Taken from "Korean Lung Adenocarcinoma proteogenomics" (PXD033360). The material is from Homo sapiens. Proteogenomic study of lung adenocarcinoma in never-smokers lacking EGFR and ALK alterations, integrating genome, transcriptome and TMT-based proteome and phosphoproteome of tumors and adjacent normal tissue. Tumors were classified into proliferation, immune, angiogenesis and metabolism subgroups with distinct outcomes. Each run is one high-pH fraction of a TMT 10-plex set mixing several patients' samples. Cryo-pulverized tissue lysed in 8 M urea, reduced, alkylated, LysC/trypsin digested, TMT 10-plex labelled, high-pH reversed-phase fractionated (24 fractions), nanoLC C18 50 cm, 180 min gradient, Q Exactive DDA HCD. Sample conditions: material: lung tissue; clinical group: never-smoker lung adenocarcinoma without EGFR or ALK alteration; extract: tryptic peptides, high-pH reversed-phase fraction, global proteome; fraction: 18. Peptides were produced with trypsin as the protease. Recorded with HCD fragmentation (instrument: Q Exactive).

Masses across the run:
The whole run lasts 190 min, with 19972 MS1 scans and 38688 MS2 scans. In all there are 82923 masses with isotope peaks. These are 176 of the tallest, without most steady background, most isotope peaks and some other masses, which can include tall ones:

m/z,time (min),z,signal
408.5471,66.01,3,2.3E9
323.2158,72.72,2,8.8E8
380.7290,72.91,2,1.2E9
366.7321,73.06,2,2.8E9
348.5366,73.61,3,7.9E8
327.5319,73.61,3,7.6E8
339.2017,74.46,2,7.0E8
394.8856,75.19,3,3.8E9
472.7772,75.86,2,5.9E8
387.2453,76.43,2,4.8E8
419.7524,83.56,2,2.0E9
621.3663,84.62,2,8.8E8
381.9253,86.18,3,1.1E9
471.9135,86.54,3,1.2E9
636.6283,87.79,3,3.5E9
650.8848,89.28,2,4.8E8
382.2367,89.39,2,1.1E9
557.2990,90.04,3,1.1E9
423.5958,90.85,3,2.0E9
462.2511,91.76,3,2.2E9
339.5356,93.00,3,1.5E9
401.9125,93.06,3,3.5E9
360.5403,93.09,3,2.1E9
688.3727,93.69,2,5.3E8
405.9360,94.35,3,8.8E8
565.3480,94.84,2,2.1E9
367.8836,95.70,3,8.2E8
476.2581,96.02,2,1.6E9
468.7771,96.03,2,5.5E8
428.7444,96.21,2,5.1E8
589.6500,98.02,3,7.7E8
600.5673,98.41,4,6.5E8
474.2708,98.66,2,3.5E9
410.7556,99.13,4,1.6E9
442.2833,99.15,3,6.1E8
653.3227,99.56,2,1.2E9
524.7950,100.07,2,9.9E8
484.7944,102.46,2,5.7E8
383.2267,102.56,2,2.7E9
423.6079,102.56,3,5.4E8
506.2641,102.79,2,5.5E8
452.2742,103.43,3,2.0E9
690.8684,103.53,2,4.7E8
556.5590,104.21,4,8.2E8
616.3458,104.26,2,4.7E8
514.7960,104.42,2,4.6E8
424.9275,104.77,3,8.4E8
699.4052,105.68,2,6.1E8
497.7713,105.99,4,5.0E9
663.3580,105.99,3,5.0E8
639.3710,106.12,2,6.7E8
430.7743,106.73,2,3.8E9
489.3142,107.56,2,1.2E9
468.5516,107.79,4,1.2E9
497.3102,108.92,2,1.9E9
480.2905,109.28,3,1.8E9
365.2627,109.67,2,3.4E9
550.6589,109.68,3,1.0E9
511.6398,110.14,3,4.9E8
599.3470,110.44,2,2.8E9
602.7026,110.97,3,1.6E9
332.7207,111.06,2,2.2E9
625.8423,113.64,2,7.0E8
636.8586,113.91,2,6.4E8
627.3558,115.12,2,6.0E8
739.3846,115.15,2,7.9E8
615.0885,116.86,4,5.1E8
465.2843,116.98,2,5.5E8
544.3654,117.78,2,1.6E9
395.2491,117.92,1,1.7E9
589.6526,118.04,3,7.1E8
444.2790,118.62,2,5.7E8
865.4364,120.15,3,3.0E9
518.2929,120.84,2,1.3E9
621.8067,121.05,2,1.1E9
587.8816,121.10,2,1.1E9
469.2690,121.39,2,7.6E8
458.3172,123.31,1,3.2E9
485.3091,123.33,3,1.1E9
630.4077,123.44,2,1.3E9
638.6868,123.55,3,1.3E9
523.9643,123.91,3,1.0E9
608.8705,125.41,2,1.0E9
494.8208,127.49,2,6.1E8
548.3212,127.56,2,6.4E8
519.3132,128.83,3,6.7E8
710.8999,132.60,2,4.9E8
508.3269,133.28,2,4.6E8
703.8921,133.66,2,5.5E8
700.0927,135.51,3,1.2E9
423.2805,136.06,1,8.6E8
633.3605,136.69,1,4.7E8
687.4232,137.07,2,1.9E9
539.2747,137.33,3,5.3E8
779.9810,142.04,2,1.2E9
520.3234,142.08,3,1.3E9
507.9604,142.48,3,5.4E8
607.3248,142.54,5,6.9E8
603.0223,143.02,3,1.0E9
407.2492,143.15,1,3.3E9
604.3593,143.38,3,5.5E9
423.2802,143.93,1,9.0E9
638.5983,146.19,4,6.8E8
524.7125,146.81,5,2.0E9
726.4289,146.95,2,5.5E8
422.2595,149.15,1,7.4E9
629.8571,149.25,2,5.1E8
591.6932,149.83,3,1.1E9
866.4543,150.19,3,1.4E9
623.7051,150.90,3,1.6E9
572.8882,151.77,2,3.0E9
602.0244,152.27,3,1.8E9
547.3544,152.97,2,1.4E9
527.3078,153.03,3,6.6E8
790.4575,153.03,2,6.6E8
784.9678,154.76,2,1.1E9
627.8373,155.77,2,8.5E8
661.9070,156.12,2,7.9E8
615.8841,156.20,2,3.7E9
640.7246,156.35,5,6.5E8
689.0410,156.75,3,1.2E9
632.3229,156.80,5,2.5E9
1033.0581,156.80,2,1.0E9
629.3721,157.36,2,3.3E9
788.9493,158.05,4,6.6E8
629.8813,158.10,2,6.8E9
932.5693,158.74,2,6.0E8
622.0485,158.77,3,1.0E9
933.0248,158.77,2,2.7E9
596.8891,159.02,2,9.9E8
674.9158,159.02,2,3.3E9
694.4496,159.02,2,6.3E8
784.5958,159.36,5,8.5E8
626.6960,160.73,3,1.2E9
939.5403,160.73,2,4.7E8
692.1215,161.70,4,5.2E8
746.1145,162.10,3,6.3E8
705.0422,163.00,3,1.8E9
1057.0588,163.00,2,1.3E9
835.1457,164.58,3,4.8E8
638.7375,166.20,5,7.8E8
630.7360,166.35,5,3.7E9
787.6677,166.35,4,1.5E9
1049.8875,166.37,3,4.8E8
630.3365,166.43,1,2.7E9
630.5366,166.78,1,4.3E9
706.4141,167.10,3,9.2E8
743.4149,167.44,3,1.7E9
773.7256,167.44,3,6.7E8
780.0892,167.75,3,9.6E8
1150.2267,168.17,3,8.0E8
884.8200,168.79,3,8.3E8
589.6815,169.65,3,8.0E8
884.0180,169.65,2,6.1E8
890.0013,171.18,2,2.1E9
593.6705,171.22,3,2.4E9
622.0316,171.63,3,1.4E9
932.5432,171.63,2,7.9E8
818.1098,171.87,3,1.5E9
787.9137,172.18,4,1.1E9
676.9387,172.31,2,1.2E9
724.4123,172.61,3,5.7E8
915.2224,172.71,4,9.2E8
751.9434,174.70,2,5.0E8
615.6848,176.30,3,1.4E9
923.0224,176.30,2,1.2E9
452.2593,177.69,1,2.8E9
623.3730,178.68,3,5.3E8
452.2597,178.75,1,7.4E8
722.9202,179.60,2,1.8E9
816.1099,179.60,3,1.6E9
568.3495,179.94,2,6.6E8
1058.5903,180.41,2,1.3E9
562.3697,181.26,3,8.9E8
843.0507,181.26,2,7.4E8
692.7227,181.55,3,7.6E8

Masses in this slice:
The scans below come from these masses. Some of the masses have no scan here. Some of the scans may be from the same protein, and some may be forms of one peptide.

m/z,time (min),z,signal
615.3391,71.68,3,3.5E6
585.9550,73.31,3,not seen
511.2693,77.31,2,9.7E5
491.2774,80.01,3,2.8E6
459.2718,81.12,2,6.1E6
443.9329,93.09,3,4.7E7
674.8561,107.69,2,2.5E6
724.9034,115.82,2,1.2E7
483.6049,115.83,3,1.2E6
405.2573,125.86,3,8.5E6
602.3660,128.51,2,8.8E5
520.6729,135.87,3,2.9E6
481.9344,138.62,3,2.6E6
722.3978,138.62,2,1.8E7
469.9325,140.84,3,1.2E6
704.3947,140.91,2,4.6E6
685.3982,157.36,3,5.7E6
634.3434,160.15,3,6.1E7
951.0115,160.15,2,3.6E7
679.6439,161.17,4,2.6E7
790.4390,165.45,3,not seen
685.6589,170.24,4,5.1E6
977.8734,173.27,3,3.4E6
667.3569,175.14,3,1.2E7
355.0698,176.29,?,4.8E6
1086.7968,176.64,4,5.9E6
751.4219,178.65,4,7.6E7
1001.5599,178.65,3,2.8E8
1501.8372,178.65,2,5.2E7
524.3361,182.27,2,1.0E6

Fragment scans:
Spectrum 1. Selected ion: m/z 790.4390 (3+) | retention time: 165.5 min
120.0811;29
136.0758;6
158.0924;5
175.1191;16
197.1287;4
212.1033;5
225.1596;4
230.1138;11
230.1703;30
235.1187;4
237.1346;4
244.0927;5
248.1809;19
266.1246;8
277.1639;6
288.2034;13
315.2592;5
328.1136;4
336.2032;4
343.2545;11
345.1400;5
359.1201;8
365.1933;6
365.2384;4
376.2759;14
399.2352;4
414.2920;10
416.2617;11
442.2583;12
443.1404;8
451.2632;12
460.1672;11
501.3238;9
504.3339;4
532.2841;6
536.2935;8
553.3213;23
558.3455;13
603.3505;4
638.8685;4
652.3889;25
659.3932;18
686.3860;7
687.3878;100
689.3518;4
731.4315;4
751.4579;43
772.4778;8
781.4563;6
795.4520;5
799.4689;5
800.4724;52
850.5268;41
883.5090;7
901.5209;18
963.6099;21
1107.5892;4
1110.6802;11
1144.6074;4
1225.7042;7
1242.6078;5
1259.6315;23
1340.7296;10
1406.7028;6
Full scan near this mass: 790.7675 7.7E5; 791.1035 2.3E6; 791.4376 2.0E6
Ion assignments: y1 = 175.1191, y2 = 288.2034, y3 = 416.2617, y4 = 553.3213, y4^2 = 277.1639, y5 = 652.3889, y6 = 751.4579, y7 = 850.5268, y8 = 963.6099, y9 = 1110.6802, y10 = 1225.7042, y11 = 1340.7296, b1 = 343.2545, b2 = 414.2920, b3 = 501.3238, b4 = 558.3455, b5 = 687.3878, b6 = 800.4724, b7 = 901.5209, b9 = 1144.6074, b10 = 1259.6315, b11 = 1406.7028, y1-NH3 = 158.0924, y3-NH3 = 399.2352, y4-NH3 = 536.2935, b7-H2O = 883.5090, b10-NH3 = 1242.6078, a1 = 315.2592, a5 = 659.3932, a6 = 772.4778, internal-TQ-H2O = 212.1033, internal-TQ = 230.1138, internal-VH = 237.1346, internal-QD = 244.0927, internal-HQ = 266.1246, internal-VVH = 336.2032, internal-TQD = 345.1400, internal-QDD = 359.1201, internal-VHQ = 365.1933, internal-TQDD = 460.1672, imm(F) = 120.0811, cleaved tag = 230.1703
Candidate: [+229.1629]-LASGEITQDDFLVVVHQIR, 99%
Protein: Pre-mRNA cleavage complex 2 protein Pcf11 (PCF11, O94913)

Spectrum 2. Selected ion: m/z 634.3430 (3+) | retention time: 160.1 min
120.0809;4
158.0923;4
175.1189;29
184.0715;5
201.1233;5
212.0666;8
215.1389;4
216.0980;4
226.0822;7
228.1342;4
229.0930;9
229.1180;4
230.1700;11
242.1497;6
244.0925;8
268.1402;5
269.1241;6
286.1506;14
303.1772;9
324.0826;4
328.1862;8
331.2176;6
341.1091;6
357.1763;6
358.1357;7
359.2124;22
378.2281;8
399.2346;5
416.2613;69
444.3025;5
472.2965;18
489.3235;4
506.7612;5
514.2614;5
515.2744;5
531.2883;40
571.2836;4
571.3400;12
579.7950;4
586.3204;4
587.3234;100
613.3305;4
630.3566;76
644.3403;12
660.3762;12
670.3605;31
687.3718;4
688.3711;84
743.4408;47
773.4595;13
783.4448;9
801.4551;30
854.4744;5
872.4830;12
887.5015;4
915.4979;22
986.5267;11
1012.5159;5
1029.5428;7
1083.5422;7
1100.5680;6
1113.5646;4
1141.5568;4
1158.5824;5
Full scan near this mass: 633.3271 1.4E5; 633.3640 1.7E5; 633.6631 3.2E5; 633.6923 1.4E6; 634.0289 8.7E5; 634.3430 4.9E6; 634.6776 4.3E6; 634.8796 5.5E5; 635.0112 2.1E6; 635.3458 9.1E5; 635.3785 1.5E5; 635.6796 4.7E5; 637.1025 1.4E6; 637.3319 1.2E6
Ion assignments: y1 = 175.1189, y2 = 303.1772, y3 = 416.2613, y4 = 531.2883, y5 = 630.3566, y6 = 743.4408, y7 = 872.4830, y8 = 986.5267, y9 = 1100.5680, b1 = 359.2124, b2 = 472.2965, b3 = 587.3234, b4 = 688.3711, b5 = 801.4551, b6 = 915.4979, b7 = 1029.5428, b8 = 1158.5824, y1-NH3 = 158.0923, y2-NH3 = 286.1506, y3-NH3 = 399.2346, y4-NH3 = 514.2614, y5-NH3 = 613.3305, y7-H2O = 854.4744, y9-NH3 = 1083.5422, b4-H2O = 670.3605, b5-H2O = 783.4448, b7-NH3 = 1012.5159, b8-NH3 = 1141.5568, a1 = 331.2176, a2 = 444.3025, a4 = 660.3762, a5 = 773.4595, a6 = 887.5015, internal-LD-CO = 201.1233, internal-TL = 215.1389, internal-NE-CO = 216.0980, internal-NE-H2O = 226.0822, internal-LN = 228.1342, internal-NN = 229.0930, internal-LD = 229.1180, internal-LQ = 242.1497, internal-NE = 244.0925, internal-IVD = 328.1862, internal-NEI = 357.1763, internal-NNE = 358.1357, cleaved tag = 230.1700
Candidate: [+229.1629]-ELDTLNNEIVDLQR, 99%
Protein: Epidermal growth factor receptor substrate 15 (EPS15, P42566)

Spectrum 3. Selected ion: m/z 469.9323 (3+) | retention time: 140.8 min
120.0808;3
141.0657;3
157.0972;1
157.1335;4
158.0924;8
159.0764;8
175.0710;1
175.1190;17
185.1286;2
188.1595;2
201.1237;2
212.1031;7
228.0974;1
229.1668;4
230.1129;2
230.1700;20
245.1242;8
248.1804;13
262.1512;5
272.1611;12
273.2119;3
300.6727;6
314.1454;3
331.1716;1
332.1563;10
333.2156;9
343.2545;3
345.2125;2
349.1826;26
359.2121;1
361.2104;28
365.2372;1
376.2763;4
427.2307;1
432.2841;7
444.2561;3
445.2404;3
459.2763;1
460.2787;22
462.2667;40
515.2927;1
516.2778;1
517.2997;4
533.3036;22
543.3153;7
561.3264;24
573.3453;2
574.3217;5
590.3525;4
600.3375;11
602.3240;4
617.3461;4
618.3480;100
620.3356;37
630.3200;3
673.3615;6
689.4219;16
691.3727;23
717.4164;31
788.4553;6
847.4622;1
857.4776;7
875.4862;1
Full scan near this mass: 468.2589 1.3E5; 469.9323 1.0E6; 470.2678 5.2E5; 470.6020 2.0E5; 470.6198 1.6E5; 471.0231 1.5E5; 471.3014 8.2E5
Ion assignments: y1 = 175.1190, y2 = 262.1512, y3 = 349.1826, y4 = 462.2667, y5 = 533.3036, y6 = 620.3356, y7 = 691.3727, y9 = 847.4622, b1 = 361.2104, b2 = 460.2787, b3 = 561.3264, b4 = 618.3480, b5 = 717.4164, b6 = 788.4553, b7 = 875.4862, y1-NH3 = 158.0924, y2-NH3 = 245.1242, y3-H2O = 331.1716, y3-NH3 = 332.1563, y4-H2O = 444.2561, y4-NH3 = 445.2404, y5-H2O = 515.2927, y5-NH3 = 516.2778, y6-H2O = 602.3240, y7-H2O = 673.3615, b3-H2O = 543.3153, b4-H2O = 600.3375, b7-H2O = 857.4776, a1 = 333.2156, a2 = 432.2841, a4 = 590.3525, a5 = 689.4219, internal-TG-H2O = 141.0657, internal-GV = 157.0972, internal-AL-CO = 157.1335, internal-TG = 159.0764, internal-SS = 175.0710, internal-AL = 185.1286, internal-VT = 201.1237, internal-ASA-H2O = 212.1031, internal-ASA = 230.1129, internal-SAL = 272.1611, cleaved tag = 230.1700
Candidate: [+229.1629]-MVTGVASALSSR, 99%
Protein: Hemoglobin subunit gamma-2 (HBG2, P69892) (or a close relative)

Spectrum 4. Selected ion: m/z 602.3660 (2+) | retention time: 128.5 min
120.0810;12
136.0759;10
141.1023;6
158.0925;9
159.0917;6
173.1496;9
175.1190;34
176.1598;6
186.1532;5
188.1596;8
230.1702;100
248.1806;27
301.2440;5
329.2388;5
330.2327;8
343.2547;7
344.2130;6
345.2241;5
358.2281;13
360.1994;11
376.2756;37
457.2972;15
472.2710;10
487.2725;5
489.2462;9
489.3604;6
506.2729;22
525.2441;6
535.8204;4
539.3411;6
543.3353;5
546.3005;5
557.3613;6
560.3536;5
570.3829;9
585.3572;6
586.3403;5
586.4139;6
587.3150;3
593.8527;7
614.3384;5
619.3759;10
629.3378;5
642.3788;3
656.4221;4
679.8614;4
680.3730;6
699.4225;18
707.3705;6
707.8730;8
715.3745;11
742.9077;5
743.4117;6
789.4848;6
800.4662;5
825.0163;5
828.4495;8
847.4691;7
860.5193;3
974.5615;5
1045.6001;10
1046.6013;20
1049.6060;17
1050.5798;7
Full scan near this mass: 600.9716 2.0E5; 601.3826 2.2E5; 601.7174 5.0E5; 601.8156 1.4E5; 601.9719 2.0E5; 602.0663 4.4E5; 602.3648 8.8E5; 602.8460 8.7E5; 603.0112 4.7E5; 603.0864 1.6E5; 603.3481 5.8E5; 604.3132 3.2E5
Ion assignments: y1 = 376.2756, y3 = 619.3759, y5 = 789.4848, y6 = 860.5193, b1 = 344.2130, b3 = 472.2710, b4 = 585.3572, b5 = 642.3788, b6 = 828.4495, a4 = 557.3613, a6 = 800.4662, prec-NH3^2 = 593.8527, imm(W) = 159.0917, cleaved tag = 230.1702
Candidate: [+229.1629]-NAGIGWK[+229.1629], 99%
Protein: Forkhead box protein J2 (FOXJ2, Q9P0K8)

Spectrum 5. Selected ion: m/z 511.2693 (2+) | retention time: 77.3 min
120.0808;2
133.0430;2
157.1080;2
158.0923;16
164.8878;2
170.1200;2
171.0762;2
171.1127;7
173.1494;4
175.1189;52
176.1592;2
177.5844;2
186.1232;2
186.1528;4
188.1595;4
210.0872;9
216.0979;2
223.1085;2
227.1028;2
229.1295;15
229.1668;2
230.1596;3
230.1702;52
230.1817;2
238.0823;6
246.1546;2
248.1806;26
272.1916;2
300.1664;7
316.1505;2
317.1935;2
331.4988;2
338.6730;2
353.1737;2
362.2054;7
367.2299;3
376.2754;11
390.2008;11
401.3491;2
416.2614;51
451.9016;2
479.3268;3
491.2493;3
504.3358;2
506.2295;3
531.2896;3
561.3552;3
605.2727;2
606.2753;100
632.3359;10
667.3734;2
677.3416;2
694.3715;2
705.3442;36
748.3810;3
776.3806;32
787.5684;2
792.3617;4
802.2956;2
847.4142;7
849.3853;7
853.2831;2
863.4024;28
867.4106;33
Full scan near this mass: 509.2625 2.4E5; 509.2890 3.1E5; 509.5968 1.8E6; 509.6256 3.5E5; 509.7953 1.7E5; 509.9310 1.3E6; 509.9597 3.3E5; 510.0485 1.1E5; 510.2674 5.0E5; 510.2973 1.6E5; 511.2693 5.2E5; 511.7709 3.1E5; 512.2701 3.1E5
Ion assignments: y1 = 175.1189, y2 = 246.1546, y3 = 317.1935, y4 = 416.2614, y5 = 531.2896, y6 = 632.3359, b1 = 390.2008, b2 = 491.2493, b3 = 606.2753, b4 = 705.3442, b5 = 776.3806, b6 = 847.4142, y1-H2O = 157.1080, y1-NH3 = 158.0923, y2-NH3 = 229.1295, y3-NH3 = 300.1664, a1 = 362.2054, a5 = 748.3810, internal-VA = 171.1127, internal-TDV = 316.1505, imm(C(cam)) = 133.0430, cleaved tag = 230.1702
Candidate: [+229.1629]-C[+57.0215]TDVAAR, 99%
Protein: ATP-dependent RNA helicase DDX1 (DDX1, Q92499) (or a close relative)

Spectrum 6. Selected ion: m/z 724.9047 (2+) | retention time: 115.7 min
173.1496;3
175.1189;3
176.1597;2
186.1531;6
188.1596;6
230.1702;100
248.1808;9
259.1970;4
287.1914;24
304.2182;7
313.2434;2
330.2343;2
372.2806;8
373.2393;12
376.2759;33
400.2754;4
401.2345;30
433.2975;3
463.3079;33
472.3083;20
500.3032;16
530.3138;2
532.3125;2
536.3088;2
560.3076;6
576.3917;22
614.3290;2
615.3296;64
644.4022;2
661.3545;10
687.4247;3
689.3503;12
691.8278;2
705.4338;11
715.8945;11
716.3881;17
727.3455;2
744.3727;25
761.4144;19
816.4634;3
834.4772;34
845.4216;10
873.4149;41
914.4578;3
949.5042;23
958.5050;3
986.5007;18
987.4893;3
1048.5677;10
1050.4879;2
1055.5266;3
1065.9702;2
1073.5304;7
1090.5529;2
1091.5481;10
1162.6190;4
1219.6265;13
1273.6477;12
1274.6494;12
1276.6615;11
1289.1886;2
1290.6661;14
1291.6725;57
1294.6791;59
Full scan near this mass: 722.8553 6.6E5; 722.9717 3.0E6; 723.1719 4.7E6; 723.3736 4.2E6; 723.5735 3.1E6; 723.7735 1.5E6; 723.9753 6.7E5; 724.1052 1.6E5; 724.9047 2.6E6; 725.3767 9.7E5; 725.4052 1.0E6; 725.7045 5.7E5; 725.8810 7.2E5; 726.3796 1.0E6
Ion assignments: y1 = 376.2759, y2 = 463.3079, y3 = 576.3917, y4 = 705.4338, y5 = 834.4772, y6 = 949.5042, y7 = 1048.5677, y8 = 1162.6190, b1 = 287.1914, b2 = 401.2345, b3 = 500.3032, b4 = 615.3296, b5 = 744.3727, b6 = 873.4149, b7 = 986.5007, b8 = 1073.5304, y4-H2O = 687.4247, y5-H2O = 816.4634, b5-NH3 = 727.3455, b8-H2O = 1055.5266, a1 = 259.1970, a2 = 373.2393, a3 = 472.3083, a6 = 845.4216, a7 = 958.5050, prec-H2O^2 = 715.8945, prec-NH3^2 = 716.3881, cleaved tag = 230.1702
Candidate: [+229.1629]-GNVDEELSK[+229.1629], 99%
Protein: Protein phosphatase inhibitor 2 (PPP1R2, P41236)

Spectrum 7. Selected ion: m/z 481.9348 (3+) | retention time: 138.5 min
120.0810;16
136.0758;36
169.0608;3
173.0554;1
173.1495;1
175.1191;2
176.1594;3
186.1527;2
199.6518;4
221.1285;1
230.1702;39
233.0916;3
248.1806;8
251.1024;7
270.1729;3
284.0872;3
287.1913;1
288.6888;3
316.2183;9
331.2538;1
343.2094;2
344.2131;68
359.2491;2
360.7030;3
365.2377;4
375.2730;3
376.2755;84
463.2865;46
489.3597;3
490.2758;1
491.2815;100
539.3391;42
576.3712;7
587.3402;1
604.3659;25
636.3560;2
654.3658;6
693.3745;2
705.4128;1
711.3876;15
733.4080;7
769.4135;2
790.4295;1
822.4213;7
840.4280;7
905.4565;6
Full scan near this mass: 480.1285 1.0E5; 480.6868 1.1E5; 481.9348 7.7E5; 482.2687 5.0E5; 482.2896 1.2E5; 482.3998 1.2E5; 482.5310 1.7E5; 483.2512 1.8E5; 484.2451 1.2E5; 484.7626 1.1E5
Ion assignments: y1 = 376.2755, y2 = 539.3391, y2^2 = 270.1729, y3 = 654.3658, y4 = 711.3876, y5 = 840.4280, b1 = 344.2131, b2 = 491.2815, b3 = 604.3659, b4 = 733.4080, b5 = 790.4295, b6 = 905.4565, y1-NH3 = 359.2491, y3-H2O = 636.3560, y4-H2O = 693.3745, y5-H2O = 822.4213, b3-NH3 = 587.3402, a1 = 316.2183, a2 = 463.2865, a3 = 576.3712, a4 = 705.4128, internal-GD = 173.0554, imm(F) = 120.0810, imm(Y) = 136.0758, cleaved tag = 230.1702
Candidate: [+229.1629]-NFIEGDYK[+229.1629], 99%
Protein: Endophilin-B1 (SH3GLB1, Q9Y371)

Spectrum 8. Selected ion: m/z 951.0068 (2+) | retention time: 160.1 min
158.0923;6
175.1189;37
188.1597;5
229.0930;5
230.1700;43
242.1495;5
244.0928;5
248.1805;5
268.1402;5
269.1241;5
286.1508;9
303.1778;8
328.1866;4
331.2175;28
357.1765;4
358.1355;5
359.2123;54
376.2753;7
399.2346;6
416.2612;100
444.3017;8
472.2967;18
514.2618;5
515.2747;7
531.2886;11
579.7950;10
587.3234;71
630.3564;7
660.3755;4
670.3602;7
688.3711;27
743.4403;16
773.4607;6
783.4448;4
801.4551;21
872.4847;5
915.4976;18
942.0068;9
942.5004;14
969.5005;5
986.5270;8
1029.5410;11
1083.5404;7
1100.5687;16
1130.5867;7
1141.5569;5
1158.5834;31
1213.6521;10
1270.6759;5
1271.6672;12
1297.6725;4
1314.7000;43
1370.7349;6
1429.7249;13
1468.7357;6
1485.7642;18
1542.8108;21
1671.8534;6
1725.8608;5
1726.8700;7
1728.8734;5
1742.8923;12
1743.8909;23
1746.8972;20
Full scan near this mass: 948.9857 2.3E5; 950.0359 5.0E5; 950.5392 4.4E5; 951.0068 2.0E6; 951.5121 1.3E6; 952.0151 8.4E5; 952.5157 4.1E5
Same neutral mass as scan 2, at another charge and at about the same time. Recurring here: that scan's y2, y3, y4, y5, y6, y7, y8 and y9.
Ion assignments: y1 = 175.1189, y2 = 303.1778, y3 = 416.2612, y4 = 531.2886, y5 = 630.3564, y6 = 743.4403, y7 = 872.4847, y8 = 986.5270, y9 = 1100.5687, y10 = 1213.6521, y11 = 1314.7000, y12 = 1429.7249, y13 = 1542.8108, b1 = 359.2123, b2 = 472.2967, b3 = 587.3234, b4 = 688.3711, b5 = 801.4551, b6 = 915.4976, b7 = 1029.5410, b8 = 1158.5834, b9 = 1271.6672, b10 = 1370.7349, b11 = 1485.7642, y1-NH3 = 158.0923, y2-NH3 = 286.1508, y3-NH3 = 399.2346, y4-NH3 = 514.2618, y8-NH3 = 969.5005, y9-NH3 = 1083.5404, y11-NH3 = 1297.6725, b4-H2O = 670.3602, b5-H2O = 783.4448, b8-NH3 = 1141.5569, b11-NH3 = 1468.7357, a1 = 331.2175, a2 = 444.3017, a4 = 660.3755, a5 = 773.4607, a8 = 1130.5867, prec-H2O^2 = 942.0068, prec-NH3^2 = 942.5004, internal-NN = 229.0930, internal-LQ = 242.1495, internal-NE = 244.0928, internal-IVD = 328.1866, internal-NEI = 357.1765, internal-NNE = 358.1355, cleaved tag = 230.1700
Candidate: [+229.1629]-ELDTLNNEIVDLQR, 90%
Protein: Epidermal growth factor receptor substrate 15 (EPS15, P42566)

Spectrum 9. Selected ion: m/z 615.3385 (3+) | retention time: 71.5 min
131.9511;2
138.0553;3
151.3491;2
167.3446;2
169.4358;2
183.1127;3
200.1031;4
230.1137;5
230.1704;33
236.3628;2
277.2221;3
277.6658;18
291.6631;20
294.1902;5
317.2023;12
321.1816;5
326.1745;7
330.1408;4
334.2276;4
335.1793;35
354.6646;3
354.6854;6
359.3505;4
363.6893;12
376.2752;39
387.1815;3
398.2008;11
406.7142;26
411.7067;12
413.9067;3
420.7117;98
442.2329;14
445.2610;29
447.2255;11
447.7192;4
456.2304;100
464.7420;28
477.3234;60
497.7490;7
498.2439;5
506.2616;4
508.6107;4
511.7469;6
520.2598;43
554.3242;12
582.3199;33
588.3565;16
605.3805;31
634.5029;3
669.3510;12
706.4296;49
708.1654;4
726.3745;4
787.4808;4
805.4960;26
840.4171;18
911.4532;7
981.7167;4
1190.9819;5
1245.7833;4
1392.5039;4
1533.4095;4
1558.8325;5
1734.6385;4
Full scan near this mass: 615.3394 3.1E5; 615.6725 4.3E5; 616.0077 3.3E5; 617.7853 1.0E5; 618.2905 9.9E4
Ion assignments: y1 = 376.2752, y2 = 477.3234, y3 = 605.3805, y4 = 706.4296, y5 = 805.4960, b1 = 317.2023, b2 = 445.2610, b3 = 582.3199, b3^2 = 291.6631, b4 = 669.3510, b4^2 = 335.1793, b5 = 726.3745, b5^2 = 363.6893, b6 = 840.4171, b6^2 = 420.7117, b7 = 911.4532, b7^2 = 456.2304, b8^2 = 520.2598, y3-NH3 = 588.3565, y3-H2O^2 = 294.1902, y5-H2O = 787.4808, b4-H2O^2 = 326.1745, b5-H2O^2 = 354.6854, b6-H2O^2 = 411.7067, b7-H2O^2 = 447.2255, b7-NH3^2 = 447.7192, b8-NH3^2 = 511.7469, a3 = 554.3242, internal-AQ = 200.1031, internal-TQ = 230.1137, internal-SGNA = 330.1408, cleaved tag = 230.1704
Candidate: [+229.1629]-SQHSGNAQVTQTK[+229.1629], 99%
Protein: ATP-dependent RNA helicase DDX1 (DDX1, Q92499)

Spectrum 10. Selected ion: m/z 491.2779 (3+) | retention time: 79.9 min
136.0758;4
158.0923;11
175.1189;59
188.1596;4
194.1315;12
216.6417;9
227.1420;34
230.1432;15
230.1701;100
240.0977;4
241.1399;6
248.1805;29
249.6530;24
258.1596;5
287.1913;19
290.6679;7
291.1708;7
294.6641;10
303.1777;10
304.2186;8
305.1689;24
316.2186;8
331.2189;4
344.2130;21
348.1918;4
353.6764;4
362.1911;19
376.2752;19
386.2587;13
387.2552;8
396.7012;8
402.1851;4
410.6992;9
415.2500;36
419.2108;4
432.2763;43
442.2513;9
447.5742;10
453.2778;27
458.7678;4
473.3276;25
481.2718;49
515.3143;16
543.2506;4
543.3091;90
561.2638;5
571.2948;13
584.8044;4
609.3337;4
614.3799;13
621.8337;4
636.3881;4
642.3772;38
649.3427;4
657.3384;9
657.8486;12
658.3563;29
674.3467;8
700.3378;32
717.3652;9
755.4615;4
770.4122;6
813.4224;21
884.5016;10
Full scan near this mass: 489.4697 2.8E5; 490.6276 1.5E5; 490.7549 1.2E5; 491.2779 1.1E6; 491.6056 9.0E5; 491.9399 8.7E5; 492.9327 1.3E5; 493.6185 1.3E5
Ion assignments: y1 = 175.1189, y2 = 331.2189, y3^2 = 230.1432, y4^2 = 294.6641, y5 = 717.3652, b1 = 287.1913, b2 = 415.2500, b3 = 543.3091, b4 = 642.3772, b5 = 755.4615, b6 = 884.5016, y1-NH3 = 158.0923, y3-NH3 = 442.2513, y4-NH3 = 571.2948, y5-NH3 = 700.3378, y6-NH3 = 813.4224, y9-NH3^2 = 584.8044, a2 = 387.2552, a3 = 515.3143, a4 = 614.3799, internal-EEQR = 543.2506, cleaved tag = 230.1701
Candidate: [+229.1629]-GQQVIEEQRR, 99%
Protein: Pleckstrin homology-like domain family B member 1 (PHLDB1, Q86UU1)

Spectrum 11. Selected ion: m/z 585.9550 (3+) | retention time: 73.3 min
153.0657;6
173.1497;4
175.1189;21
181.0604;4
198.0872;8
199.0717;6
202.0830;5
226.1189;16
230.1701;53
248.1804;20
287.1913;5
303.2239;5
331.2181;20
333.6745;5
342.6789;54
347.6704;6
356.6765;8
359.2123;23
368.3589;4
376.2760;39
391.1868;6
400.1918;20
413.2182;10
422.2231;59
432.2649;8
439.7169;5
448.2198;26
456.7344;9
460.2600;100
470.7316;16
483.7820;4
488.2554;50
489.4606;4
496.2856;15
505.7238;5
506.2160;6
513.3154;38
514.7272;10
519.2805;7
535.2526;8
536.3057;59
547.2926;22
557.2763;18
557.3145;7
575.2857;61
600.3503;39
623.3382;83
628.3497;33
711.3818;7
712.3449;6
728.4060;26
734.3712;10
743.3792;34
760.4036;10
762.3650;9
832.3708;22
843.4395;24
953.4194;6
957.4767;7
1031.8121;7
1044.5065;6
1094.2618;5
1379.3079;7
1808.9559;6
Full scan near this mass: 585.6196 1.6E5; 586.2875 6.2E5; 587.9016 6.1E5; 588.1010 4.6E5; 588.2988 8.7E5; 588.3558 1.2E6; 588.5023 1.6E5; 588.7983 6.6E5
Ion assignments: y1 = 175.1189, y4 = 513.3154, y5 = 600.3503, y6 = 728.4060, y7 = 843.4395, y7^2 = 422.2231, y8 = 957.4767, y9 = 1044.5065, b1 = 359.2123, b2 = 488.2554, b3 = 575.2857, b4 = 712.3449, b4^2 = 356.6765, b5^2 = 400.1918, b7^2 = 514.7272, y4-NH3 = 496.2856, y6-NH3 = 711.3818, y7-H2O^2 = 413.2182, y8-NH3^2 = 470.7316, b3-H2O = 557.2763, b4-H2O^2 = 347.6704, b5-H2O^2 = 391.1868, b7-H2O^2 = 505.7238, b7-NH3^2 = 506.2160, a1 = 331.2181, a2 = 460.2600, a3 = 547.2926, internal-SN = 202.0830, internal-PQ = 226.1189, cleaved tag = 230.1701
Candidate: [+229.1629]-EESHSNDQSPQIR, 99%
Protein: Echinoderm microtubule-associated protein-like 4 (EML4, Q9HC35)

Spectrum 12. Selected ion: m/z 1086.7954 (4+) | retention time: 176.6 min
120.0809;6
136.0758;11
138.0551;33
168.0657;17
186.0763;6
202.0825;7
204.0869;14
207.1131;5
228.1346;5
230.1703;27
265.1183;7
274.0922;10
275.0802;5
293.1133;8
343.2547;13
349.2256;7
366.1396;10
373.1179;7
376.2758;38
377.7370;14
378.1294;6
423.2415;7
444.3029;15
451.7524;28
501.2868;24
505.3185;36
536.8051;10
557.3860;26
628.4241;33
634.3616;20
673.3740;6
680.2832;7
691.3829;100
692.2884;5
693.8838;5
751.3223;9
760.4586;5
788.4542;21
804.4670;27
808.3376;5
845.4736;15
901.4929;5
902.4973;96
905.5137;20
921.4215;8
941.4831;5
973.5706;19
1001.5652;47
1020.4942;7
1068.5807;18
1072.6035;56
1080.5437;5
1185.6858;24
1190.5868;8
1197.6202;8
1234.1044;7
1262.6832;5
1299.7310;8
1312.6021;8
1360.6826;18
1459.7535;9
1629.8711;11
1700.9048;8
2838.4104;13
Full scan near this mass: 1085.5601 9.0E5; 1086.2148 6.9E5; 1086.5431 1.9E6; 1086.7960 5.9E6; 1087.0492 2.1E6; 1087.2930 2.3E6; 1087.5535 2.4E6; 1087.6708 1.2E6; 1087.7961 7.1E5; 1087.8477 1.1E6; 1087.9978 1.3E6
Ion assignments: y1 = 376.2758, y2 = 505.3185, y3 = 634.3616, y4 = 691.3829, y5 = 804.4670, y6 = 905.5137, y7 = 1068.5807, y8 = 1197.6202, y9 = 1360.6826, y10 = 1459.7535, y12 = 1629.8711, y13 = 1700.9048, y19^2 = 1190.5868, y20^2 = 1234.1044, b1 = 343.2547, b2 = 444.3029, b3 = 557.3860, b4 = 628.4241, b5 = 788.4542, b6 = 845.4736, b7 = 902.4973, b8 = 1001.5652, b9 = 1072.6035, b10 = 1185.6858, b11 = 1299.7310, y4-H2O = 673.3740, a5 = 760.4586, a8 = 973.5706, internal-NS = 202.0825, internal-LN = 228.1346, internal-YT = 265.1183, internal-C[+57.0215]GG = 275.0802, internal-YE = 293.1133, internal-PDC[+57.0215] = 373.1179, internal-FDD = 378.1294, internal-PDC[+57.0215]LGH = 680.2832, imm(F) = 120.0809, imm(Y) = 136.0758, cleaved tag = 230.1703
Candidate: [+229.1629]-LTLAC[+57.0215]GGVALNSFDDLSPDC[+57.0215]LGHAGLVYEYTLGEEK[+229.1629] at M+1, 99%
Protein: T-complex protein 1 subunit zeta (CCT6A, P40227)

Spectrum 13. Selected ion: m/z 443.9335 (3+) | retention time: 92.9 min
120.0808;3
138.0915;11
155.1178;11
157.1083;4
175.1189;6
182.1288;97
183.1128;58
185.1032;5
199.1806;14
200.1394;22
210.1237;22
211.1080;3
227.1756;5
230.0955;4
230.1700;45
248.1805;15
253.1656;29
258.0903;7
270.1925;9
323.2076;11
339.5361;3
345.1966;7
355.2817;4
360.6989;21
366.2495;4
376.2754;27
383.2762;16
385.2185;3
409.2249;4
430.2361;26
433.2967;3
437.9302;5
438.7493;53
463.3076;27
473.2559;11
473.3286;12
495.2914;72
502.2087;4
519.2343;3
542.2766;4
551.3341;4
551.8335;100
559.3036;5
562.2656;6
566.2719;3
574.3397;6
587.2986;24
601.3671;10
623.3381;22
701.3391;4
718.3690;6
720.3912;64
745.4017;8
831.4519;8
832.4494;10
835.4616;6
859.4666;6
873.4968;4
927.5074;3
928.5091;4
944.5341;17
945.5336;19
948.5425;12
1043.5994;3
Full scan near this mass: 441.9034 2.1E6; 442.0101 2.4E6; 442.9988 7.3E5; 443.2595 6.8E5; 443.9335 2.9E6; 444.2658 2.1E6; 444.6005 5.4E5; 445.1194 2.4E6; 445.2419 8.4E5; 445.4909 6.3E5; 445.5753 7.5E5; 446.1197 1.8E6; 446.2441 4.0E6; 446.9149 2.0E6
Ion assignments: y1 = 376.2754, y2 = 463.3076, y3 = 623.3381, y4 = 720.3912, y4^2 = 360.6989, y5^2 = 438.7493, y6^2 = 495.2914, y7^2 = 551.8335, y8^2 = 601.3671, y5-NH3 = 859.4666, y5-NH3^2 = 430.2361, b2-H2O = 210.1237, b2-NH3 = 211.1080, b3-H2O = 323.2076, a2 = 200.1394, prec-H2O^3 = 437.9302, internal-LI-CO = 199.1806, internal-LI = 227.1756, internal-PC[+57.0215]-CO = 230.0955, internal-PC[+57.0215] = 258.0903, internal-IR = 270.1925, internal-LIR = 383.2762, cleaved tag = 230.1700
Candidate: QVLIRPC[+57.0215]SK[+229.1629], 99%
Protein: Small ribosomal subunit protein uS8 (RPS15A, P62244)

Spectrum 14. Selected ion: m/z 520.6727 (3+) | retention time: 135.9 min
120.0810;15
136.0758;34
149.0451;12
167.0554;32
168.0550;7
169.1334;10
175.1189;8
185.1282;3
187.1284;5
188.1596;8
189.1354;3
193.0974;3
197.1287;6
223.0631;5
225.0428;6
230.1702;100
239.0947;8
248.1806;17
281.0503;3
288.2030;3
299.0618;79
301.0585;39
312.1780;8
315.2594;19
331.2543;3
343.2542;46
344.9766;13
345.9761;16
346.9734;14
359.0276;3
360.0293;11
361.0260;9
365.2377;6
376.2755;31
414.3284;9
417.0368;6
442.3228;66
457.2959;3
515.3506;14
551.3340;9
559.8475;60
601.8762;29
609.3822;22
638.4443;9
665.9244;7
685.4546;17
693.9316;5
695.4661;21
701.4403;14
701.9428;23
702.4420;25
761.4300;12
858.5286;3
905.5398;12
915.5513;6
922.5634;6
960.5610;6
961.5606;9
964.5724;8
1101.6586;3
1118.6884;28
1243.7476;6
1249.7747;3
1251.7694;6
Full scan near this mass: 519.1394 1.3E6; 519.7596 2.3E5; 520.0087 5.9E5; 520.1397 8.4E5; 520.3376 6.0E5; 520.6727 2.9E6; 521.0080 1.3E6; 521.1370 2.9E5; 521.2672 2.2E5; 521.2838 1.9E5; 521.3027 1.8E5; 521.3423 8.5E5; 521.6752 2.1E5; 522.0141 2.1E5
Ion assignments: y1 = 376.2755, y6 = 922.5634, y8 = 1118.6884, y8^2 = 559.8475, y9^2 = 609.3822, b1 = 343.2542, b2 = 442.3228, b4 = 638.4443, b5 = 695.4661, b6 = 858.5286, b7 = 915.5513, y2-NH3 = 515.3506, y4-NH3 = 685.4546, y6-NH3 = 905.5398, y8-NH3 = 1101.6586, y8-NH3^2 = 551.3340, a1 = 315.2594, a2 = 414.3284, internal-VP-CO = 169.1334, internal-VP = 197.1287, imm(Y) = 136.0758, cleaved tag = 230.1702
Candidate: [+229.1629]-LVPVGYGIRK[+229.1629], 99%
Protein: Elongation factor 1-delta (EEF1D, P29692)

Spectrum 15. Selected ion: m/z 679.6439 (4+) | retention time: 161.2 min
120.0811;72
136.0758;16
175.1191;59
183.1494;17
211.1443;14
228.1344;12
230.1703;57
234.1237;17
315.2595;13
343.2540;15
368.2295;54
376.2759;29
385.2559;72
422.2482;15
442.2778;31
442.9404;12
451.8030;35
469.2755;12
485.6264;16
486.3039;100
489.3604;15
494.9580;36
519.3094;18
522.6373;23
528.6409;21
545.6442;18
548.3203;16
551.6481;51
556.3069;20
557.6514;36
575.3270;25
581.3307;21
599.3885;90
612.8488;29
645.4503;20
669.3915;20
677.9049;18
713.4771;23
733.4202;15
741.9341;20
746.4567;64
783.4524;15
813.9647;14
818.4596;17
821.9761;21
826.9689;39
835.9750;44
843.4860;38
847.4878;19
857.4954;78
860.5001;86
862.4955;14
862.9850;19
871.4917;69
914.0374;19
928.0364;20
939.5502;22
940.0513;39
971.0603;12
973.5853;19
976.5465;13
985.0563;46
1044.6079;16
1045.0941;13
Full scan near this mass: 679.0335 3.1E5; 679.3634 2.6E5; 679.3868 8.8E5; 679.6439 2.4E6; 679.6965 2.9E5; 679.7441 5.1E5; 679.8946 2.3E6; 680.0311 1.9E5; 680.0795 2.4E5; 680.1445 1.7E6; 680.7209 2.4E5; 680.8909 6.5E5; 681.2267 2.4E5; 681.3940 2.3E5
Ion assignments: y1 = 175.1191, y3 = 385.2559, y4 = 486.3039, y5 = 599.3885, y6 = 746.4567, y7 = 860.5001, y8 = 973.5853, b6 = 843.4860, b6^2 = 422.2482, b10^2 = 677.9049, b11^2 = 741.9341, b11^3 = 494.9580, b12^3 = 528.6409, b13^2 = 835.9750, b13^3 = 557.6514, b14^2 = 871.4917, b14^3 = 581.3307, b15^2 = 928.0364, b16^2 = 985.0563, b21^3 = 847.4878, y3-NH3 = 368.2295, y4-NH3 = 469.2755, b8-NH3^2 = 556.3069, b9-NH3^2 = 612.8488, b10-NH3^2 = 669.3915, b11-NH3^2 = 733.4202, b12-H2O^2 = 783.4524, b13-H2O^2 = 826.9689, b14-NH3^2 = 862.9850, b16-NH3^2 = 976.5465, internal-PL-CO = 183.1494, internal-PL = 211.1443, internal-LN = 228.1344, imm(F) = 120.0811, cleaved tag = 230.1703
Candidate: [+229.1629]-RIGTADRELIQTSALNFLTPLR at M+1, 99%
Protein: Endophilin-B1 (SH3GLB1, Q9Y371)

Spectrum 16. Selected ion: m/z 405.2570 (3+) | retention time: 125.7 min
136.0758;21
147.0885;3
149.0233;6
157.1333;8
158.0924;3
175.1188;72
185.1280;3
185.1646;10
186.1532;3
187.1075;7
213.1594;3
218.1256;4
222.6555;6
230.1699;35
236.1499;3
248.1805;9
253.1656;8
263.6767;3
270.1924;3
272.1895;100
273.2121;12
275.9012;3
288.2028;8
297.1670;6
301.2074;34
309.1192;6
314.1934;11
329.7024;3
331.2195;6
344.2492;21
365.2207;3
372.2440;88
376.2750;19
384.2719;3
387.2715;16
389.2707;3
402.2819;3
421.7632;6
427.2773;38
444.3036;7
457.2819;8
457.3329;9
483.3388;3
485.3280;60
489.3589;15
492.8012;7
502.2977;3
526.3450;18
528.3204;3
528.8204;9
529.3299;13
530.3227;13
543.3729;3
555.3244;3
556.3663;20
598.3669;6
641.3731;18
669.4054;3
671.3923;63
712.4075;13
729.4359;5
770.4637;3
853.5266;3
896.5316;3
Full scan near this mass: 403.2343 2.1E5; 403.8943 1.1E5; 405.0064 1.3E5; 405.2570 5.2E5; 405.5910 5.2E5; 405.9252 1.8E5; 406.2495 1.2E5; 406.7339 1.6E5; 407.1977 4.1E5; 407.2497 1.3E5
Ion assignments: y1 = 175.1188, y2 = 331.2195, y3 = 444.3036, y3^2 = 222.6555, y4 = 543.3729, y4^2 = 272.1895, y5^2 = 329.7024, y6 = 729.4359, y6^2 = 365.2207, y7^2 = 421.7632, y8^2 = 457.2819, b1 = 301.2074, b2 = 372.2440, b3 = 485.3280, b4 = 556.3663, b5 = 671.3923, b6 = 770.4637, y1-NH3 = 158.0924, y2-NH3 = 314.1934, y3-NH3 = 427.2773, y4-NH3 = 526.3450, y4-NH3^2 = 263.6767, y5-NH3 = 641.3731, y6-NH3 = 712.4075, y8-NH3 = 896.5316, a1 = 273.2121, a2 = 344.2492, a3 = 457.3329, internal-AL-CO = 157.1333, internal-AL = 185.1280, internal-VL-CO = 185.1646, internal-VL = 213.1594, internal-LR = 270.1924, cleaved tag = 230.1699
Candidate: [+229.1629]-AALADVLRR, 99%
Protein: Echinoderm microtubule-associated protein-like 4 (EML4, Q9HC35)

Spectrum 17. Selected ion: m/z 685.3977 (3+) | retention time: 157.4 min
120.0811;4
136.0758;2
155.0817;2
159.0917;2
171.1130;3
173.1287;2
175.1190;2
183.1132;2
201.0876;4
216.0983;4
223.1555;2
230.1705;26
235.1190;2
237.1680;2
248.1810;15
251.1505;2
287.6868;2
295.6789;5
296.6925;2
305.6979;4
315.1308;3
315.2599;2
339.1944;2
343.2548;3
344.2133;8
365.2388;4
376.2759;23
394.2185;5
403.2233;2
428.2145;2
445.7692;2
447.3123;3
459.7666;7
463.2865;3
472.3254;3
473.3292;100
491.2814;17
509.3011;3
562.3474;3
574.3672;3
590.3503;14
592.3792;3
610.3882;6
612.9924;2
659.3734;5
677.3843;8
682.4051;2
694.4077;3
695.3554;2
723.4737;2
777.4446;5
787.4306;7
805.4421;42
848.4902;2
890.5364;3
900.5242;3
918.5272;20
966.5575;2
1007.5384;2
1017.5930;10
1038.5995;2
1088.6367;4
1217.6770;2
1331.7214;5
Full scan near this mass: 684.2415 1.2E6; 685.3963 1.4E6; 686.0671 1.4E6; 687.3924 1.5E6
Ion assignments: y1 = 376.2759, y2 = 473.3292, y2^2 = 237.1680, y3 = 610.3882, y3^2 = 305.6979, y4 = 723.4737, y6 = 966.5575, b1 = 344.2133, b2 = 491.2814, b3 = 590.3503, b4 = 677.3843, b5 = 805.4421, b6 = 918.5272, b7 = 1017.5930, b8 = 1088.6367, b9 = 1217.6770, b10 = 1331.7214, y3-H2O = 592.3792, b4-H2O = 659.3734, b5-H2O = 787.4306, a2 = 463.2865, a5 = 777.4446, a6 = 890.5364, internal-VA = 171.1130, internal-AE = 201.0876, internal-SQ = 216.0983, internal-LH-CO = 223.1555, internal-HP = 235.1190, internal-LH = 251.1505, internal-AEN = 315.1308, internal-AENL = 428.2145, imm(F) = 120.0811, cleaved tag = 230.1705
Candidate: [+229.1629]-NFVSQIVAENLHPK[+229.1629], 99%
Protein: Torsin-1B (TOR1B, O14657)

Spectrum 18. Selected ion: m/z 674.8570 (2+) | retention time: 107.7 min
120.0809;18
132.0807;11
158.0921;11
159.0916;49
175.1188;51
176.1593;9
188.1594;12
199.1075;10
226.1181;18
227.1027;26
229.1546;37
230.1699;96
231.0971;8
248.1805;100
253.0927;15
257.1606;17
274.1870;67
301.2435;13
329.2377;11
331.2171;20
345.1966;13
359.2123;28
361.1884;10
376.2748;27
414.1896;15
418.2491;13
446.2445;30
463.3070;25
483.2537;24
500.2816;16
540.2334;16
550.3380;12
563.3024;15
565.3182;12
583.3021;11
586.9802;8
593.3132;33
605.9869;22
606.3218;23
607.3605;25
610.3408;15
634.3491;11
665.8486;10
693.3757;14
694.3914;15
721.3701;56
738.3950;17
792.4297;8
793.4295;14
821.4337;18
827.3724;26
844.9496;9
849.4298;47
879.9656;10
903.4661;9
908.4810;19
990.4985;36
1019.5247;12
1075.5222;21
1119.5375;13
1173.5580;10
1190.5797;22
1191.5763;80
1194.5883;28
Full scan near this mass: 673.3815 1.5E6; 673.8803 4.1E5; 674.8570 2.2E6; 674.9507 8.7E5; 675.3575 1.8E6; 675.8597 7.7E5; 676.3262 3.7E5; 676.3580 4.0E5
Ion assignments: y1 = 175.1188, y2 = 274.1870, y4 = 500.2816, y7 = 903.4661, y8 = 990.4985, b1 = 359.2123, b2 = 446.2445, b3 = 593.3132, b4 = 721.3701, b5 = 849.4298, b7 = 1075.5222, y1-NH3 = 158.0921, y2-NH3 = 257.1606, y4-NH3 = 483.2537, y6-H2O = 738.3950, a1 = 331.2171, a2 = 418.2491, a3 = 565.3182, a4 = 693.3757, a5 = 821.4337, prec-H2O^2 = 665.8486, imm(F) = 120.0809, cleaved tag = 230.1699
Candidate: [+229.1629]-ESFQQPEVR, 99%
Protein: NAD-capped RNA hydrolase NUDT12 (NUDT12, Q9BQG2)

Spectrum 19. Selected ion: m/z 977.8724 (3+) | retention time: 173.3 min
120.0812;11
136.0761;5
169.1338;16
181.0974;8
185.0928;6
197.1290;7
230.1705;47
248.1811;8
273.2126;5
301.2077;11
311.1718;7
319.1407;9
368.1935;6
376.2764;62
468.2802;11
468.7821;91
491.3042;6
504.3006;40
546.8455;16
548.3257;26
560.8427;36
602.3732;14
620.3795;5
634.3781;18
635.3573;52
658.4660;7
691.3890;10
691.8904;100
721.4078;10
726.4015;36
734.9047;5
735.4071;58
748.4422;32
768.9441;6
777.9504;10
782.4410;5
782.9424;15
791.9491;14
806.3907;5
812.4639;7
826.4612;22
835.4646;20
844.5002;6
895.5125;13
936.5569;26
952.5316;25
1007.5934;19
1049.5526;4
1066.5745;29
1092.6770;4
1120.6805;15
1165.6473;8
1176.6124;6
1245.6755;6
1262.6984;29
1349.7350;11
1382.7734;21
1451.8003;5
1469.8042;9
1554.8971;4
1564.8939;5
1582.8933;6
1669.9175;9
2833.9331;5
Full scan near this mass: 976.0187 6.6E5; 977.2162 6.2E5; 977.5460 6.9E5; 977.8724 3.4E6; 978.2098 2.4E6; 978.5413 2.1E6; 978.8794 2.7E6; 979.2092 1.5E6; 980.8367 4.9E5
Ion assignments: y1 = 376.2764, y2 = 491.3042, y3 = 548.3257, y4 = 635.3573, y5 = 748.4422, y6 = 895.5125, y7 = 952.5316, y8 = 1066.5745, y9 = 1165.6473, y10 = 1262.6984, y11 = 1349.7350, b1 = 301.2077, b2 = 658.4660, b4 = 936.5569, b4^2 = 468.7821, b5 = 1007.5934, b5^2 = 504.3006, b6 = 1120.6805, b6^2 = 560.8427, b7^2 = 634.3781, b8 = 1382.7734, b8^2 = 691.8904, b9 = 1469.8042, b9^2 = 735.4071, b10 = 1582.8933, b10^2 = 791.9491, b11 = 1669.9175, b11^2 = 835.4646, y8-NH3 = 1049.5526, y10-NH3 = 1245.6755, b9-H2O = 1451.8003, b9-H2O^2 = 726.4015, b10-H2O = 1564.8939, b10-H2O^2 = 782.9424, b11-H2O^2 = 826.4612, a1 = 273.2126, a6 = 1092.6770, a10 = 1554.8971, internal-PV-CO = 169.1338, internal-SP = 185.0928, internal-PV = 197.1290, internal-PVN = 311.1718, internal-NGF = 319.1407, internal-PVNG = 368.1935, imm(F) = 120.0812, imm(Y) = 136.0761, cleaved tag = 230.1705
Candidate: [+229.1629]-AK[+229.1629]YDAIFDSLSPVNGFLSGDK[+229.1629], 99%
Protein: Epidermal growth factor receptor substrate 15 (EPS15, P42566)

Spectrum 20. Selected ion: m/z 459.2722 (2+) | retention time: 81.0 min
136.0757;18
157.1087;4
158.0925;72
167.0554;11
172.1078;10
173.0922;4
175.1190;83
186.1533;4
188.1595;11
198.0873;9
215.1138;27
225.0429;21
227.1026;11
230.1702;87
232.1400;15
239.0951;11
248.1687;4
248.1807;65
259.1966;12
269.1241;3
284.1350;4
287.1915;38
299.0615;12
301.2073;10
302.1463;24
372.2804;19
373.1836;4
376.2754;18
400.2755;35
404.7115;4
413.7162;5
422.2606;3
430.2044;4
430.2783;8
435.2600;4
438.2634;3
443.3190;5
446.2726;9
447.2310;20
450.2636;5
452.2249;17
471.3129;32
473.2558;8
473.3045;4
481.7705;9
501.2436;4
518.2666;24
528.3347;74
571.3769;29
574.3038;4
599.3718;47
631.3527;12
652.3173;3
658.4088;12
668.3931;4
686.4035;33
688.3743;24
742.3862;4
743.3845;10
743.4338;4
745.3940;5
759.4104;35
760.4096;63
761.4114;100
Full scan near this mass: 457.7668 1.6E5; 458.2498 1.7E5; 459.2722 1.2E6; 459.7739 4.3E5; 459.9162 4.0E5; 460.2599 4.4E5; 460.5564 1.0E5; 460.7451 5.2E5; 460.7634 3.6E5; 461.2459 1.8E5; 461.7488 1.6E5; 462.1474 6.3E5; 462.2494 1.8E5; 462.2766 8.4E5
Ion assignments: y1 = 175.1190, y2 = 232.1400, y5 = 447.2310, y6 = 518.2666, y7 = 631.3527, b1 = 287.1915, b2 = 400.2755, b3 = 471.3129, b4 = 528.3347, b5 = 599.3718, b6 = 686.4035, y1-H2O = 157.1087, y1-NH3 = 158.0925, y2-NH3 = 215.1138, y3-NH3 = 302.1463, y4-NH3 = 373.1836, y5-NH3 = 430.2044, y6-NH3 = 501.2436, b6-H2O = 668.3931, a1 = 259.1966, a2 = 372.2804, a3 = 443.3190, a5 = 571.3769, a6 = 658.4088, prec-H2O^2 = 450.2636, cleaved tag = 230.1702
Candidate: [+229.1629]-GLAGASGR, 99%
Protein: Pleckstrin homology-like domain family B member 1 (PHLDB1, Q86UU1)

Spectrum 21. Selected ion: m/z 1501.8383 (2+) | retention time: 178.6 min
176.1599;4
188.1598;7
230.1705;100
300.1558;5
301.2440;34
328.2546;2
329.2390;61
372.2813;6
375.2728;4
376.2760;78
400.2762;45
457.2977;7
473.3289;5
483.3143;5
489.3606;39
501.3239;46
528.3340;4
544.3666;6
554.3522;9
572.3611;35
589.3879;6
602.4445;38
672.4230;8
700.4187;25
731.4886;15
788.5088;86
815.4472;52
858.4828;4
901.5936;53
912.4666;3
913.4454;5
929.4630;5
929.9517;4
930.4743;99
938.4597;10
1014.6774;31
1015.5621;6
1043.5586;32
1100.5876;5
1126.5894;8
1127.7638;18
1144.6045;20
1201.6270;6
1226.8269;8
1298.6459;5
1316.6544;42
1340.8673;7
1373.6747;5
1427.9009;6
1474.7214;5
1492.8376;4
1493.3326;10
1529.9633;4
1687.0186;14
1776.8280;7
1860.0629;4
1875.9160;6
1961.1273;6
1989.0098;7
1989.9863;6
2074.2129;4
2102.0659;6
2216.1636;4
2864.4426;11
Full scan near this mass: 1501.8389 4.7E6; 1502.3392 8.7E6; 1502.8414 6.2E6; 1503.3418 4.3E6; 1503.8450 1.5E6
Ion assignments: y1 = 376.2760, y2 = 489.3606, y3 = 602.4445, y4 = 731.4886, y5 = 788.5088, y6 = 901.5936, y7 = 1014.6774, y8 = 1127.7638, y9 = 1226.8269, y10 = 1340.8673, y11 = 1427.9009, y14 = 1687.0186, b1 = 329.2390, b2 = 400.2762, b3 = 501.3239, b4 = 572.3611, b5 = 700.4187, b6 = 815.4472, b7 = 930.4743, b8 = 1043.5586, b9 = 1144.6045, b10 = 1201.6270, b11 = 1316.6544, b12 = 1373.6747, b13 = 1474.7214, b17 = 1875.9160, b18 = 1989.0098, b19 = 2102.0659, b3-H2O = 483.3143, b4-H2O = 554.3522, b7-H2O = 912.4666, b7-NH3 = 913.4454, b9-H2O = 1126.5894, b11-H2O = 1298.6459, a1 = 301.2440, a2 = 372.2813, a3 = 473.3289, a4 = 544.3666, a5 = 672.4230, a8 = 1015.5621, prec-H2O^2 = 1492.8376, prec-NH3^2 = 1493.3326, internal-IGE = 300.1558, cleaved tag = 230.1705
Candidate: [+229.1629]-VATAQDDITGDGTTSNVLIIGELLK[+229.1629], 99%
Protein: T-complex protein 1 subunit zeta (CCT6A, P40227)

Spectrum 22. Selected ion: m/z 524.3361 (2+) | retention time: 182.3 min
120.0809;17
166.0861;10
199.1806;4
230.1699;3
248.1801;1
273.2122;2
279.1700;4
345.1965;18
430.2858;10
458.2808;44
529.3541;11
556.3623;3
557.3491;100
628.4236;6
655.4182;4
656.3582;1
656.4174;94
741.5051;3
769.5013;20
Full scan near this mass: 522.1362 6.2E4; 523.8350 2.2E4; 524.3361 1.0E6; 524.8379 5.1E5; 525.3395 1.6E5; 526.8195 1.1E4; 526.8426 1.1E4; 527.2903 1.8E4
Ion assignments: y1 = 166.0861, y2 = 279.1700, b1 = 345.1965, b2 = 458.2808, b3 = 557.3491, b4 = 656.4174, b5 = 769.5013, a2 = 430.2858, a3 = 529.3541, a4 = 628.4236, a5 = 741.5051, imm(F) = 120.0809, cleaved tag = 230.1699
Candidate: [+229.1629]-DLVVLLF, 99%
Protein: Heat shock protein HSP 90-beta (HSP90AB1, P08238) (or a close relative)

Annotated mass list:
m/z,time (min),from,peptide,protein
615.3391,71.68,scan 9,[+229.1629]-SQHSGNAQVTQTK[+229.1629],DDX1
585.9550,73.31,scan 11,[+229.1629]-EESHSNDQSPQIR,EML4
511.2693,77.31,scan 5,[+229.1629]-C[+57.0215]TDVAAR,DDX1 (or a close relative)
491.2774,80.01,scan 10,[+229.1629]-GQQVIEEQRR,PHLDB1
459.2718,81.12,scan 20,[+229.1629]-GLAGASGR,PHLDB1
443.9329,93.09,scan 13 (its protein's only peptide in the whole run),QVLIRPC[+57.0215]SK[+229.1629],RPS15A (rests on one peptide)
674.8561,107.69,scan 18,[+229.1629]-ESFQQPEVR,NUDT12
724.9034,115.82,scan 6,[+229.1629]-GNVDEELSK[+229.1629],PPP1R2
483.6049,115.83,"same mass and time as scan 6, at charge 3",[+229.1629]-GNVDEELSK[+229.1629],PPP1R2
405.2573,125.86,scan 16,[+229.1629]-AALADVLRR,EML4
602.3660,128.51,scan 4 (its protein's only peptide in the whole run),[+229.1629]-NAGIGWK[+229.1629],FOXJ2 (rests on one peptide)
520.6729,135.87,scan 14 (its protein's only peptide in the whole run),[+229.1629]-LVPVGYGIRK[+229.1629],EEF1D (rests on one peptide)
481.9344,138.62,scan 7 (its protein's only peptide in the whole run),[+229.1629]-NFIEGDYK[+229.1629],SH3GLB1 (rests on one peptide)
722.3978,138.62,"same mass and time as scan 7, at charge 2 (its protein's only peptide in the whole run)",[+229.1629]-NFIEGDYK[+229.1629],SH3GLB1 (rests on one peptide)
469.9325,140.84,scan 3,[+229.1629]-MVTGVASALSSR,HBG2 (or a close relative)
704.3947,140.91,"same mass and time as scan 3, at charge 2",[+229.1629]-MVTGVASALSSR,HBG2 (or a close relative)
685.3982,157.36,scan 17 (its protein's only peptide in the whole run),[+229.1629]-NFVSQIVAENLHPK[+229.1629],TOR1B (rests on one peptide)
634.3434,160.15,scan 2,[+229.1629]-ELDTLNNEIVDLQR,EPS15
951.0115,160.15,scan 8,[+229.1629]-ELDTLNNEIVDLQR,EPS15
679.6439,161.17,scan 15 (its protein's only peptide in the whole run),[+229.1629]-RIGTADRELIQTSALNFLTPLR at M+1,SH3GLB1 (rests on one peptide)
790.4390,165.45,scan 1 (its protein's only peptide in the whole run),[+229.1629]-LASGEITQDDFLVVVHQIR,PCF11 (rests on one peptide)
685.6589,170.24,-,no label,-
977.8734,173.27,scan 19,[+229.1629]-AK[+229.1629]YDAIFDSLSPVNGFLSGDK[+229.1629],EPS15
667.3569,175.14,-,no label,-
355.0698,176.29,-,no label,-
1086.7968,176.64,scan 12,[+229.1629]-LTLAC[+57.0215]GGVALNSFDDLSPDC[+57.0215]LGHAGLVYEYTLGEEK[+229.1629] at M+1,CCT6A
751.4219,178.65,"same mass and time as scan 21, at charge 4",[+229.1629]-VATAQDDITGDGTTSNVLIIGELLK[+229.1629],CCT6A
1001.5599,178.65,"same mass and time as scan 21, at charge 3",[+229.1629]-VATAQDDITGDGTTSNVLIIGELLK[+229.1629],CCT6A
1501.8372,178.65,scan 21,[+229.1629]-VATAQDDITGDGTTSNVLIIGELLK[+229.1629],CCT6A
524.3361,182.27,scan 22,[+229.1629]-DLVVLLF,HSP90AB1 (or a close relative)

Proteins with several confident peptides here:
- Scans 2, 8 and 19: 2 peptides of Epidermal growth factor receptor substrate 15 (EPS15, P42566). These scans cover residues 130-150 and 334-347 of its 896 residues.
- Scans 5 and 9: 2 peptides of ATP-dependent RNA helicase DDX1 (DDX1, Q92499). These scans cover residues 269-281 and 571-577 of its 740 residues. 1 of the peptides could also come from a close relative.
- Scans 7 and 15: 2 peptides of Endophilin-B1 (SH3GLB1, Q9Y371). These scans cover residues 127-156 of its 365 residues.
- Scans 10 and 20: 2 peptides of Pleckstrin homology-like domain family B member 1 (PHLDB1, Q86UU1). These scans cover residues 656-663 and 1041-1050 of its 1377 residues.
- Scans 11 and 16: 2 peptides of Echinoderm microtubule-associated protein-like 4 (EML4, Q9HC35). These scans cover residues 43-51 and 130-142 of its 981 residues.
- Scans 12 and 21: 2 peptides of T-complex protein 1 subunit zeta (CCT6A, P40227). These scans cover residues 80-104 and 324-359 of its 531 residues.